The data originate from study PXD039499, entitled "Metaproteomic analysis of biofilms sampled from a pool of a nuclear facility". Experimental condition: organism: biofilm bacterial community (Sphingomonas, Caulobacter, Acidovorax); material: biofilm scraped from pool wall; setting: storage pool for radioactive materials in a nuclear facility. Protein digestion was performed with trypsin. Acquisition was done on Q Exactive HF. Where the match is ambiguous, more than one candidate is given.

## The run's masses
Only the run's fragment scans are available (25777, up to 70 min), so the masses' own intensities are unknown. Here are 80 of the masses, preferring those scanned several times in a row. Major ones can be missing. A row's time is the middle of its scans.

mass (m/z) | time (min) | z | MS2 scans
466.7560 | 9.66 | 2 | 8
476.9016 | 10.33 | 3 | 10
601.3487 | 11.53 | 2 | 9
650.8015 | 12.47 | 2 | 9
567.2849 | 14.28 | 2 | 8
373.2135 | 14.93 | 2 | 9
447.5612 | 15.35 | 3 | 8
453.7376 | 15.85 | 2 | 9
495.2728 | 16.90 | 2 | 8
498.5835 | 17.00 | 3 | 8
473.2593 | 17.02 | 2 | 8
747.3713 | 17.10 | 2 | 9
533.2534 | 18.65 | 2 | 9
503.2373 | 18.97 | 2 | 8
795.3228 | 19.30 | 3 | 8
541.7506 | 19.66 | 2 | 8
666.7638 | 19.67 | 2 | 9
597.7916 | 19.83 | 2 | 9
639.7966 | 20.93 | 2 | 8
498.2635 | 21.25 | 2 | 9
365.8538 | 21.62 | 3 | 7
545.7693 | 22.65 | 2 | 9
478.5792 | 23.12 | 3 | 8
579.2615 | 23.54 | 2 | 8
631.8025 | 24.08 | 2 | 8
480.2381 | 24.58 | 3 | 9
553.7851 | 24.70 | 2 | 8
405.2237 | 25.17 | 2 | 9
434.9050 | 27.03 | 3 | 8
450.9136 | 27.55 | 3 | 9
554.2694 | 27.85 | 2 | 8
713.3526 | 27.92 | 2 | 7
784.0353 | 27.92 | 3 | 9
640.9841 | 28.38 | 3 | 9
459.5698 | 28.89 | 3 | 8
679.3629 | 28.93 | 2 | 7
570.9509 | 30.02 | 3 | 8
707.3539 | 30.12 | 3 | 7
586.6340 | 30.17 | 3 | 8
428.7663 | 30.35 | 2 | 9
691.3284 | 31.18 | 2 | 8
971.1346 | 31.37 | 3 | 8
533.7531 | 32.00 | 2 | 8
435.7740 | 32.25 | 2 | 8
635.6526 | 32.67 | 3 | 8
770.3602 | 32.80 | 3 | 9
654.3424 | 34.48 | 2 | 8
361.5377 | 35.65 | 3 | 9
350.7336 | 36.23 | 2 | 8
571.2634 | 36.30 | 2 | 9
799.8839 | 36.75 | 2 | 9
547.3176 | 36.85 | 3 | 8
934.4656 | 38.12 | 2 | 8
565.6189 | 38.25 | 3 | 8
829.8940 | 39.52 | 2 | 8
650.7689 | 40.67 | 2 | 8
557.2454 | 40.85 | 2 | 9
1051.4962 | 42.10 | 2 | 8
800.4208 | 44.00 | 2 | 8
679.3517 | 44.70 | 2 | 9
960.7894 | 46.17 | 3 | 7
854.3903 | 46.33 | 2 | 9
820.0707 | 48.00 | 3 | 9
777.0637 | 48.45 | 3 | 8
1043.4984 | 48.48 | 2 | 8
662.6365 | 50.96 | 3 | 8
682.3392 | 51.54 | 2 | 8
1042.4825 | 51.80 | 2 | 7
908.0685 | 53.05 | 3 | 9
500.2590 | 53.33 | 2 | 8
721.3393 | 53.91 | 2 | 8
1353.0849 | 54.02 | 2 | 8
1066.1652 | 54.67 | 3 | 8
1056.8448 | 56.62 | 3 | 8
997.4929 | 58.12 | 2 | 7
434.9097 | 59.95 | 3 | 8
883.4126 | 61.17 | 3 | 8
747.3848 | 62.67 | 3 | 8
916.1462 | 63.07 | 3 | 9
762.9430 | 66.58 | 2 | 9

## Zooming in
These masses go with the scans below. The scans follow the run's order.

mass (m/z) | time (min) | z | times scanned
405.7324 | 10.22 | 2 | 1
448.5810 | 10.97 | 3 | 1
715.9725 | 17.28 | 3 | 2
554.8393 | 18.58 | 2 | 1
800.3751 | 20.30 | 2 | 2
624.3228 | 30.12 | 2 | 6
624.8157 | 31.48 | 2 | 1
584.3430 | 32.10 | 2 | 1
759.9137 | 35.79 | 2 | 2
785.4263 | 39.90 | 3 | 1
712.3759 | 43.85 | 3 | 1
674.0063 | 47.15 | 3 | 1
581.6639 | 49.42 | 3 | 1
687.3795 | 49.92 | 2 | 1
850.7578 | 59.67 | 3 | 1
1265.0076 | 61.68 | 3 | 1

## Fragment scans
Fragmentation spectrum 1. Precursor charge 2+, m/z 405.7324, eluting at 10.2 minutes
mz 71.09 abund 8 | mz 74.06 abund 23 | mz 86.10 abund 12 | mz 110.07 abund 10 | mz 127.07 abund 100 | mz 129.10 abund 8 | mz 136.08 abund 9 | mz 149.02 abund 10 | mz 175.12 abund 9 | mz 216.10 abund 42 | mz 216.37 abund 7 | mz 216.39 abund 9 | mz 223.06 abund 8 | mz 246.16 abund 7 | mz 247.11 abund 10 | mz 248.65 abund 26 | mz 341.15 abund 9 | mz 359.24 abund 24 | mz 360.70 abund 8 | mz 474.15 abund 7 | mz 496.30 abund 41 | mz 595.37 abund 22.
Peak annotations: 86.10 -> imm. L/I; 110.07 -> imm. H; 175.12 -> y1; 216.10 -> b2; 246.16 -> y2; 248.65 -> y4(2+); 359.24 -> y3; 496.30 -> y4; 595.37 -> y5
Likeliest peptide: QSVHLAR
Posterior probability: 0.99

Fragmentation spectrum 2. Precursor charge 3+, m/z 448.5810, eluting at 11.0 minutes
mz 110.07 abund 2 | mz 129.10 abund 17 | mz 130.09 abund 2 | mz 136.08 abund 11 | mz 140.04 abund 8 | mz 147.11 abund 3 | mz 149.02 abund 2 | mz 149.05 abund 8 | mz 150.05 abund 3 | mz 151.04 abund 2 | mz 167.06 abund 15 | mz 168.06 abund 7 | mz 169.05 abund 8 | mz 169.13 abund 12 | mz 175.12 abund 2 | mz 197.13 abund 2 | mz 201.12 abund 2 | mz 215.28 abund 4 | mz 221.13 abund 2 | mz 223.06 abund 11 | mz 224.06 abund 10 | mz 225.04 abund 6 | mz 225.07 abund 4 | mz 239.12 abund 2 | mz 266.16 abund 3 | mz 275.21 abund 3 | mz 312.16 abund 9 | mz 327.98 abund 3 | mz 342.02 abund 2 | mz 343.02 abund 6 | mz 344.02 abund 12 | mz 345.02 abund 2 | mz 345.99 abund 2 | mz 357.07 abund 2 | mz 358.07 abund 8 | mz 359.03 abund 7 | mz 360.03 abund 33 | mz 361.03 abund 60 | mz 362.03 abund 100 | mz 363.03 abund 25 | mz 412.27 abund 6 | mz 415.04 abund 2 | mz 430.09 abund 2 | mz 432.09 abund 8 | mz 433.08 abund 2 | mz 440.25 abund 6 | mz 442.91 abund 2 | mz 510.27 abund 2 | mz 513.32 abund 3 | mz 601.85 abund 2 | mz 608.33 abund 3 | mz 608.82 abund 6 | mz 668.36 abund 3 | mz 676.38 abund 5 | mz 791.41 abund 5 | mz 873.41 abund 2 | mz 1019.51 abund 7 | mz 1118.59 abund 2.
Peak annotations: 110.07 -> imm. H; 129.10 -> y1-H2O; 130.09 -> y1-NH3; 136.08 -> imm. Y; 147.11 -> y1; 275.21 -> y2; 412.27 -> y3; 440.25 -> b4; 442.91 -> parent-NH3(3+); 510.27 -> y8(2+); 513.32 -> y4; 608.33 -> y10(2+); 668.36 -> b6; 676.38 -> y5; 791.41 -> y6; 1019.51 -> y8; 1118.59 -> y9
Likeliest peptide: KPVDIDYTHKK
Posterior probability: 0.90

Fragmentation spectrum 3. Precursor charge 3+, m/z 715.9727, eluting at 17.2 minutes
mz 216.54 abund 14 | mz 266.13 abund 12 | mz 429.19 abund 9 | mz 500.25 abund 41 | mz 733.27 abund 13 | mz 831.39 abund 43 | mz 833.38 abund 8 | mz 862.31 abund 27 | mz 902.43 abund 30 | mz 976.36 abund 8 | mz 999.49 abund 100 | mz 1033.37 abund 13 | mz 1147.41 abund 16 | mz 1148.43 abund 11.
Peak annotations: 266.13 -> b2; 429.19 -> b3; 500.25 -> y9(2+); 733.27 -> b6; 831.39 -> y7; 862.31 -> b7; 902.43 -> y8; 976.36 -> b8; 999.49 -> y9; 1033.37 -> b9; 1147.41 -> b10
Likeliest peptide: HQYSGC[Carbamidomethyl]ENGNPADNQDIAR
Posterior probability: 0.99

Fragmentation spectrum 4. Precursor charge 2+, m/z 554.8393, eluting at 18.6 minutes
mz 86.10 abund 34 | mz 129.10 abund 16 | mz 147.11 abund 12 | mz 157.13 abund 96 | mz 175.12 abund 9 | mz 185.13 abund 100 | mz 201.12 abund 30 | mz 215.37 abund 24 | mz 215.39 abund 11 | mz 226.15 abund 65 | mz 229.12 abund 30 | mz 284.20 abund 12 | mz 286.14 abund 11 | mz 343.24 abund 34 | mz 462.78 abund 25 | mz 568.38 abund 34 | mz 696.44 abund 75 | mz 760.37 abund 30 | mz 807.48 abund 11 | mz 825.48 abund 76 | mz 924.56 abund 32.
Peak annotations: 86.10 -> imm. L/I; 129.10 -> y1-H2O; 147.11 -> y1; 157.13 -> a2; 185.13 -> b2; 201.12 -> VE-CO internal; 226.15 -> PK internal; 229.12 -> VE internal; 284.20 -> b3; 286.14 -> VEG internal; 343.24 -> y3; 462.78 -> y9(2+); 568.38 -> y5; 696.44 -> y7; 807.48 -> y8-H2O; 825.48 -> y8; 924.56 -> y9
Likeliest peptide: ALVEGAPKPVK
Posterior probability: 0.99

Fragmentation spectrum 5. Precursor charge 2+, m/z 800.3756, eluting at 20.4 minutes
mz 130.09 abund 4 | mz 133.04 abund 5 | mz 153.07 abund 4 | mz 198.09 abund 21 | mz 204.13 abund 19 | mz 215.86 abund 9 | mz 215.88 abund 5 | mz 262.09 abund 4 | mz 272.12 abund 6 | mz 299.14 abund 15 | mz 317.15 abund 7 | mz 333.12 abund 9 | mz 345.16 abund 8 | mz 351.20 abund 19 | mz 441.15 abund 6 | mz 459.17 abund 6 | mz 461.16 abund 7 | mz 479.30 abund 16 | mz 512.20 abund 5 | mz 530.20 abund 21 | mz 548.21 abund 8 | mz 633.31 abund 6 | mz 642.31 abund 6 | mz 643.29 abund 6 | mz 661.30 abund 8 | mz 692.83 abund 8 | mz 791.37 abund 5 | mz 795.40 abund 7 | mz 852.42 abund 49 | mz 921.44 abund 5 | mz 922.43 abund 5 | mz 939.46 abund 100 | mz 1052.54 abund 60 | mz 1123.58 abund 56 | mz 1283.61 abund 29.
Peak annotations: 130.09 -> y1-NH3; 133.04 -> imm. C(cam); 198.09 -> b3-H2O; 204.13 -> y2; 262.09 -> TC[Carbamidomethyl] internal; 299.14 -> b4-H2O; 317.15 -> b4; 333.12 -> ATC[Carbamidomethyl] internal; 345.16 -> C[Carbamidomethyl]AL internal; 351.20 -> y3; 459.17 -> b5-H2O; 479.30 -> y4; 530.20 -> b6-H2O; 548.21 -> b6; 633.31 -> y12-H2O(2+); 642.31 -> y12(2+); 643.29 -> b7-H2O; 661.30 -> b7; 692.83 -> y13(2+); 791.37 -> parent-H2O(2+); 795.40 -> y7; 852.42 -> y8; 921.44 -> y9-H2O; 922.43 -> y9-NH3; 939.46 -> y9; 1052.54 -> y10; 1123.58 -> y11; 1283.61 -> y12
Likeliest peptide: GSATC[Carbamidomethyl]ALSGSNDKFGK
Posterior probability: 0.99

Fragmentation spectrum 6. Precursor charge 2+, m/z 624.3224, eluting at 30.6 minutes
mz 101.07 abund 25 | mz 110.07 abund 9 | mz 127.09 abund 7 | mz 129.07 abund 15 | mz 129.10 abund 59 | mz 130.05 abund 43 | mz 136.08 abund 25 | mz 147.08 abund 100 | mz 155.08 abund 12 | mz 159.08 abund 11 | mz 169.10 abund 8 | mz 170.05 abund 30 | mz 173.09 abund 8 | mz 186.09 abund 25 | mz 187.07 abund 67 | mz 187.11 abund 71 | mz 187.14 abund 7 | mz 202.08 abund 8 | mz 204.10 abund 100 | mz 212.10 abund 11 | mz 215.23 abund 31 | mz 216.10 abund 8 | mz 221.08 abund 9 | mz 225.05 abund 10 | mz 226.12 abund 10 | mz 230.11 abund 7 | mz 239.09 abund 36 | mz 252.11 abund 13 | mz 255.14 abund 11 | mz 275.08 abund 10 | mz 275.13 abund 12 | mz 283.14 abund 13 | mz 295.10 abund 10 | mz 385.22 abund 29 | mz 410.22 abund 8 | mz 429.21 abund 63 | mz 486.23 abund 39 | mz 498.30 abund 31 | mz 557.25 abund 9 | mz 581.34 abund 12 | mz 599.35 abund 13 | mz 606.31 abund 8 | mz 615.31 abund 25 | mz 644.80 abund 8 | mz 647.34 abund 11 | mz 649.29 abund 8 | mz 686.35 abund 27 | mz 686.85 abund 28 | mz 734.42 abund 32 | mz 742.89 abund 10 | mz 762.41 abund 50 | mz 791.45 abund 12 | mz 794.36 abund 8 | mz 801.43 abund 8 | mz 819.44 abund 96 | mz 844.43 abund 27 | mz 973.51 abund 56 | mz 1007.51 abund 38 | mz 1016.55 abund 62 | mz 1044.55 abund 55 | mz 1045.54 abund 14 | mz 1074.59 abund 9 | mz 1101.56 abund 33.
Peak annotations: 101.07 -> imm. Q; 127.09 -> GP-CO internal; 129.07 -> y1-H2O; 130.05 -> y1-NH3; 136.08 -> imm. Y; 147.08 -> y1; 155.08 -> GP internal; 186.09 -> y2-H2O; 187.07 -> y2-NH3; 204.10 -> y2; 212.10 -> GPG internal; 226.12 -> PGA internal; 275.13 -> y3; 283.14 -> GPGA internal; 385.22 -> b3; 410.22 -> b7(2+); 429.21 -> y5; 486.23 -> y6; 498.30 -> b4; 581.34 -> b5-H2O; 599.35 -> b5; 615.31 -> parent-H2O(2+); 649.29 -> y7; 734.42 -> a6; 762.41 -> b6; 791.45 -> a7; 801.43 -> b7-H2O; 819.44 -> b7; 973.51 -> b9; 1016.55 -> a10; 1044.55 -> b10; 1101.56 -> b11
Likeliest peptide: RVEITYGPGAGQ
Posterior probability: 0.99

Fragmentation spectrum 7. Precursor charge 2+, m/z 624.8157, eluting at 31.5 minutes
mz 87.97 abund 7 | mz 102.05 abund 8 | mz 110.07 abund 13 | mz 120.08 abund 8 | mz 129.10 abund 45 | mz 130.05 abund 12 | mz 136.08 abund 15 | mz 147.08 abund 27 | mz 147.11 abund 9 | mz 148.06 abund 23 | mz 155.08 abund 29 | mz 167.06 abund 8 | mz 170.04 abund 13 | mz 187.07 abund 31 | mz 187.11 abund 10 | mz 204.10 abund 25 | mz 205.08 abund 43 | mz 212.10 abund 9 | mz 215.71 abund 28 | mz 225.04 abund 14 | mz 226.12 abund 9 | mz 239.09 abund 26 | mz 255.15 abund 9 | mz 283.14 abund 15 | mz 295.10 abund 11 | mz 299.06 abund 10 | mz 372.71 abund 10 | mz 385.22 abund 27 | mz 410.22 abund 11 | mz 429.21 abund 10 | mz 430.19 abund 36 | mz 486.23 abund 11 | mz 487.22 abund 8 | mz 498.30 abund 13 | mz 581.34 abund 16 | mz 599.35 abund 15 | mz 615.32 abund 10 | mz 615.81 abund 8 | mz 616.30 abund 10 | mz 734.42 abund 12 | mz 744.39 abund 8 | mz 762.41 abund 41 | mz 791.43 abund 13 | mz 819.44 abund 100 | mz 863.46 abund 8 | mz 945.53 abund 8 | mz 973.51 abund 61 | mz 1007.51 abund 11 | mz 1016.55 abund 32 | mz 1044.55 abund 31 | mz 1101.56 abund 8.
Compared with scan 6, this peptide measures about 0.99 Da heavier. Shared peaks include scan 6's b4, b5, b6, b7, b7(2+), b9, b10 and b11. Shifted by that mass: scan 6's y1 to 148.06, y2 to 205.08, y5 to 430.19, y6 to 487.22.
Peak annotations: 102.05 -> imm. E; 130.05 -> y1-H2O; 136.08 -> imm. Y; 148.06 -> y1; 155.08 -> GP internal; 187.07 -> y2-H2O; 205.08 -> y2; 212.10 -> GPG internal; 226.12 -> PGA internal; 283.14 -> GPGA internal; 372.71 -> b6-H2O(2+); 385.22 -> b3; 410.22 -> b7(2+); 430.19 -> y5; 487.22 -> y6; 498.30 -> b4; 581.34 -> b5-H2O; 599.35 -> b5; 615.81 -> parent-H2O(2+); 616.30 -> parent-NH3(2+); 734.42 -> a6; 744.39 -> b6-H2O; 762.41 -> b6; 819.44 -> b7; 973.51 -> b9; 1016.55 -> a10; 1044.55 -> b10; 1101.56 -> b11
Likeliest peptide: RVEITYGPGAGQ[Deamidated]
Posterior probability: 0.98

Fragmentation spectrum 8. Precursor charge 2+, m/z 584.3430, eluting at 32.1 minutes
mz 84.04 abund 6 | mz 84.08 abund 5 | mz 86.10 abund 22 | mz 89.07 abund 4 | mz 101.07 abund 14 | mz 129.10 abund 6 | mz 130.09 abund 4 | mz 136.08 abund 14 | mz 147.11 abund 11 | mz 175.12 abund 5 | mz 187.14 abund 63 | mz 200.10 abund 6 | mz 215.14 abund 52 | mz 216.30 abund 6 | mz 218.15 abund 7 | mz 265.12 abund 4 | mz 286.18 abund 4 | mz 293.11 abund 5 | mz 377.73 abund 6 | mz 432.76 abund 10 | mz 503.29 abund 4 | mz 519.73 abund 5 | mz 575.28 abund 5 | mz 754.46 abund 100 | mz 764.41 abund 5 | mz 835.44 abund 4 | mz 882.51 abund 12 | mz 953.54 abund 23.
Peak annotations: 84.04 -> imm. Q-NH3; 86.10 -> imm. L/I; 101.07 -> imm. Q; 175.12 -> y1; 187.14 -> a2; 200.10 -> AQ internal; 215.14 -> b2; 286.18 -> b3; 377.73 -> y7(2+); 754.46 -> y7; 882.51 -> y8; 953.54 -> y9
Likeliest peptide: TLAQPAIQAVR
Posterior probability: 0.85

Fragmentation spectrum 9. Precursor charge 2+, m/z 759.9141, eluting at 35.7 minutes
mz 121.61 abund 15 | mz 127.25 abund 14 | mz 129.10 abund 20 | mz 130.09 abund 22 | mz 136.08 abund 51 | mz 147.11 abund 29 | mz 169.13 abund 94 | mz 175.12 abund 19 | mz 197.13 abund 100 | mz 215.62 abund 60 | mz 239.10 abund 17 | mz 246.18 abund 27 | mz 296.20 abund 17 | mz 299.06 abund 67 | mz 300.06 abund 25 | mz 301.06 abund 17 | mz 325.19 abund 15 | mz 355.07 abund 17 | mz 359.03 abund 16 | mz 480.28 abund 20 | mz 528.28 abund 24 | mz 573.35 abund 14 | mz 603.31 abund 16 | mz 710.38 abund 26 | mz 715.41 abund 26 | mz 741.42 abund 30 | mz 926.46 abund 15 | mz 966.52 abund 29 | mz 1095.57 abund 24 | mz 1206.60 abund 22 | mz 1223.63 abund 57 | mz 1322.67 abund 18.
Peak annotations: 129.10 -> y1-H2O; 130.09 -> y1-NH3; 136.08 -> imm. Y; 147.11 -> y1; 169.13 -> a2; 197.13 -> b2; 246.18 -> y2; 296.20 -> b3; 325.19 -> PVQ internal; 480.28 -> y4; 603.31 -> y11-H2O(2+); 710.38 -> y13(2+); 926.46 -> b9; 966.52 -> y9; 1095.57 -> y10; 1206.60 -> y11-NH3; 1223.63 -> y11
Likeliest peptide: VPVQENATSIAYVK
Posterior probability: 0.99

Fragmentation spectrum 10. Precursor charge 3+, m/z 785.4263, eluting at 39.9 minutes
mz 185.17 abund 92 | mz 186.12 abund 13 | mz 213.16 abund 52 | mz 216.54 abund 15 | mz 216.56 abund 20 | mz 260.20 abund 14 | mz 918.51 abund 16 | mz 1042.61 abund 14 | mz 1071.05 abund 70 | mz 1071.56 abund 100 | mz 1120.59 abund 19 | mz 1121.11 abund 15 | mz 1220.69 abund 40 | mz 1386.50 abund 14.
Peak annotations: 185.17 -> a2; 186.12 -> GK internal; 213.16 -> b2; 260.20 -> y2; 1071.05 -> y20(2+); 1071.56 -> y20(2+) iso1; 1120.59 -> y21(2+); 1220.69 -> y11
Likeliest peptide: IVGSYADELGKPSKTETFVAIK with an M+1 precursor
Posterior probability: 0.60

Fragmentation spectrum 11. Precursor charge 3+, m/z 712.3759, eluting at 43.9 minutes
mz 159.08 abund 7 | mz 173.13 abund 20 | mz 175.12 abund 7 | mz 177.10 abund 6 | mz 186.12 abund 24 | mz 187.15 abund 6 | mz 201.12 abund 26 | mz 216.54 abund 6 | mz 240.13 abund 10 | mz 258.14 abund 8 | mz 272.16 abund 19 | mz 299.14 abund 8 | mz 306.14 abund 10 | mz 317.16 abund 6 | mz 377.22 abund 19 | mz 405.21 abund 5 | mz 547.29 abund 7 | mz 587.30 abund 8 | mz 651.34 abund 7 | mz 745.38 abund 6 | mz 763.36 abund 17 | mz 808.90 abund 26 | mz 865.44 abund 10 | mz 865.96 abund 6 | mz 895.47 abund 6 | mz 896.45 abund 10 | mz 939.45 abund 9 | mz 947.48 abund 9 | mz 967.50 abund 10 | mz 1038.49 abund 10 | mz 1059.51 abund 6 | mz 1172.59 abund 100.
Peak annotations: 159.08 -> TG internal; 173.13 -> a2; 175.12 -> y1; 186.12 -> GK internal; 201.12 -> b2; 240.13 -> b3-H2O; 258.14 -> b3; 272.16 -> AIS internal; 306.14 -> TGF internal; 317.16 -> MGK internal; 547.29 -> y5; 763.36 -> y7; 808.90 -> y16(2+); 865.44 -> y17(2+); 947.48 -> y9; 967.50 -> y19(2+); 1172.59 -> y11
Likeliest peptide: VTGFLGAMGKPQAISEAEATR with an M+1 precursor
Posterior probability: 0.90

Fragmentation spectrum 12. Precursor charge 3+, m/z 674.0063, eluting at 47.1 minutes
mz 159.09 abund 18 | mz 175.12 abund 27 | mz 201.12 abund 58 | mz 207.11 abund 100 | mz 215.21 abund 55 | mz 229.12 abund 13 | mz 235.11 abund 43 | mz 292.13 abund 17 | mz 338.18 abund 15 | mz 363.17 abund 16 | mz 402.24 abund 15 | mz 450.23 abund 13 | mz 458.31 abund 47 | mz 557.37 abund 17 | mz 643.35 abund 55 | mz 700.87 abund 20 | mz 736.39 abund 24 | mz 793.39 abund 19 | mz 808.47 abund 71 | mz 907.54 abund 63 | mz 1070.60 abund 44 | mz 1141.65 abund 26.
Peak annotations: 159.09 -> imm. W; 175.12 -> y1; 207.11 -> a2; 235.11 -> b2; 292.13 -> YQ internal; 363.17 -> b3; 458.31 -> y4; 557.37 -> y5; 643.35 -> y12(2+); 700.87 -> y13(2+); 736.39 -> y14(2+); 808.47 -> y7; 907.54 -> y8; 1070.60 -> y9; 1141.65 -> y10
Likeliest peptide: AYQWADGSAYVNHVALVR
Posterior probability: 0.99

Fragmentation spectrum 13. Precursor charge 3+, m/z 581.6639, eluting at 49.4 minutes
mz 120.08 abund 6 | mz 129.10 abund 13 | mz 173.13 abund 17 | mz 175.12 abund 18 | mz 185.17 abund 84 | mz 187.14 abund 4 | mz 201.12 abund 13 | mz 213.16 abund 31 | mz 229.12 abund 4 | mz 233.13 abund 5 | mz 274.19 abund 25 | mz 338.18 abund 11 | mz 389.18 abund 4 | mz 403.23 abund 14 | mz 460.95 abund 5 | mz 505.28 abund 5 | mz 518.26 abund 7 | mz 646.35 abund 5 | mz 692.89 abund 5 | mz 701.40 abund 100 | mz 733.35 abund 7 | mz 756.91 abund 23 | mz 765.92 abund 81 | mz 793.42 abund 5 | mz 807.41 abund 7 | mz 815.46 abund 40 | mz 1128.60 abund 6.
Peak annotations: 120.08 -> imm. F; 175.12 -> y1; 185.17 -> a2; 201.12 -> VE-CO internal; 213.16 -> b2; 229.12 -> VE internal; 274.19 -> y2; 403.23 -> y3; 518.26 -> y4; 646.35 -> y5; 701.40 -> y11(2+); 756.91 -> y12-H2O(2+); 765.92 -> y12(2+); 793.42 -> y6; 815.46 -> y13(2+)
Likeliest peptide: LVEPLRELFKDEVR
Posterior probability: 0.99

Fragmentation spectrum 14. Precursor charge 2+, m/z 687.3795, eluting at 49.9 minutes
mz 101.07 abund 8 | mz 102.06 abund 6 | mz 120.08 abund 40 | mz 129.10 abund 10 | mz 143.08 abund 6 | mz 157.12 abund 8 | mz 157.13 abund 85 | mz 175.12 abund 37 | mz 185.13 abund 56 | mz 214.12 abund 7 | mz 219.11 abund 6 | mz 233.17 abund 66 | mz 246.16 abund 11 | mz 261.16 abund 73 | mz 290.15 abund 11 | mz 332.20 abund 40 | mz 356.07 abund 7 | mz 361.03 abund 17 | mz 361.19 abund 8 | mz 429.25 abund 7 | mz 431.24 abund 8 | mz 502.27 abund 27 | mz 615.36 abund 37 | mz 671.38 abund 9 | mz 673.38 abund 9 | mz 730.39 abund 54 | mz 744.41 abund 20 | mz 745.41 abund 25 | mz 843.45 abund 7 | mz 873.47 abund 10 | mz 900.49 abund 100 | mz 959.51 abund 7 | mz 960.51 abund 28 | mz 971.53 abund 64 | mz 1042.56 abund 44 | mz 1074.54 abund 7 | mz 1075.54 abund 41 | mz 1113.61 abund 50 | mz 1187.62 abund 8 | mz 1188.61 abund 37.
Peak annotations: 101.07 -> imm. Q; 120.08 -> imm. F; 143.08 -> AA internal; 157.13 -> LA-CO internal; 175.12 -> y1; 185.13 -> LA internal; 214.12 -> AAA internal; 219.11 -> FA internal; 233.17 -> a2; 261.16 -> b2; 290.15 -> FAA internal; 332.20 -> b3; 361.19 -> FAAA internal; 431.24 -> y3; 502.27 -> y4; 615.36 -> y5; 730.39 -> y6; 900.49 -> y8; 971.53 -> y9; 1042.56 -> y10; 1113.61 -> y11
Likeliest peptide: LFAAAGLDLAQQR
Posterior probability: 0.99

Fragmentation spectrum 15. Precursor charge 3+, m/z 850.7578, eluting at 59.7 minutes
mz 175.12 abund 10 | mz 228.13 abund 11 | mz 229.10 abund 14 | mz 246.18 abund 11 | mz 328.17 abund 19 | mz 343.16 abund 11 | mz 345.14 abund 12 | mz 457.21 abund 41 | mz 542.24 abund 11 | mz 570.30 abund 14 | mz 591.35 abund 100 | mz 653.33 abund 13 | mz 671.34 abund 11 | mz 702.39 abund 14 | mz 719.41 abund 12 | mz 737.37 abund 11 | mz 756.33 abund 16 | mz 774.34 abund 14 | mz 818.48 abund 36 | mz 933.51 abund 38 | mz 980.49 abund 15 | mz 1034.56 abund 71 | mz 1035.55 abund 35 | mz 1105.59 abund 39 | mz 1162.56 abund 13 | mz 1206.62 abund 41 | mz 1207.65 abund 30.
Peak annotations: 228.13 -> VQ internal; 229.10 -> PM internal; 246.18 -> y2; 328.17 -> VPM internal; 345.14 -> TQD internal; 457.21 -> PMVE internal; 542.24 -> b5-H2O; 591.35 -> y5; 671.34 -> PMVEIT internal; 702.39 -> y6-NH3; 719.41 -> y6; 756.33 -> b7-H2O; 774.34 -> b7; 818.48 -> y7; 933.51 -> y8; 1034.56 -> y9; 1105.59 -> y10; 1206.62 -> y11
Likeliest peptide: GSWTQDVPMVEITATDVQPFTVK with an M+1 precursor
Posterior probability: 0.90

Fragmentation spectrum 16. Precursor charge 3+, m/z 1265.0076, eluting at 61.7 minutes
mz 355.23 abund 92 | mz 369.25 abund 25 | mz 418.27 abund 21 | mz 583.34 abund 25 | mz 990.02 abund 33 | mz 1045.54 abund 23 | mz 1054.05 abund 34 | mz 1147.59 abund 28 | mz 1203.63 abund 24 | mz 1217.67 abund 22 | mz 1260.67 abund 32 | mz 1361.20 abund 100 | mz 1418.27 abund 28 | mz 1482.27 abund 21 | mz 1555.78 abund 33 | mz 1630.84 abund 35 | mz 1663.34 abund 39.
Peak annotations: 355.23 -> b4; 369.25 -> AALI internal; 418.27 -> y4; 583.34 -> b6; 1045.54 -> y20-NH3(2+); 1054.05 -> y20(2+); 1203.63 -> y23(2+); 1217.67 -> y12; 1361.20 -> y26(2+); 1630.84 -> b31(2+)
Likeliest peptide: VAALIDVM[Oxidation]QISDILSVEGPDSFTRPIYAGNAIATVK with an M+2 precursor
Posterior probability: 0.40
Alternatives: VAALIDVM[Oxidation]QISDILSVEGPDSFTRPIYAGN[Deamidated]AIATVK with an M+1 precursor (confidence 0.15)
A deamidated peptide is hard to tell from a heavier isotope of the unmodified one.

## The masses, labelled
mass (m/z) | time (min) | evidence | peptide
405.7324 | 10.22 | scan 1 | QSVHLAR
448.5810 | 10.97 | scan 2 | KPVDIDYTHKK
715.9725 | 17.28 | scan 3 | HQYSGC[Carbamidomethyl]ENGNPADNQDIAR
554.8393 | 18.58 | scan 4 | ALVEGAPKPVK
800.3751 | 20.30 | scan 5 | GSATC[Carbamidomethyl]ALSGSNDKFGK
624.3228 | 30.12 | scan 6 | RVEITYGPGAGQ
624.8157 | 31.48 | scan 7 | RVEITYGPGAGQ[Deamidated]
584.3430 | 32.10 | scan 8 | TLAQPAIQAVR
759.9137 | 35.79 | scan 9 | VPVQENATSIAYVK
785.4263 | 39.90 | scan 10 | IVGSYADELGKPSKTETFVAIK with an M+1 precursor (uncertain)
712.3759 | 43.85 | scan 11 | VTGFLGAMGKPQAISEAEATR with an M+1 precursor
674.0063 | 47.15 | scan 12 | AYQWADGSAYVNHVALVR
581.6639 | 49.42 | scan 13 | LVEPLRELFKDEVR
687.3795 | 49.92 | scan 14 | LFAAAGLDLAQQR
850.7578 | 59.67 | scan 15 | GSWTQDVPMVEITATDVQPFTVK with an M+1 precursor
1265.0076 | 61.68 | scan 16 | VAALIDVM[Oxidation]QISDILSVEGPDSFTRPIYAGNAIATVK with an M+2 precursor (only a guess)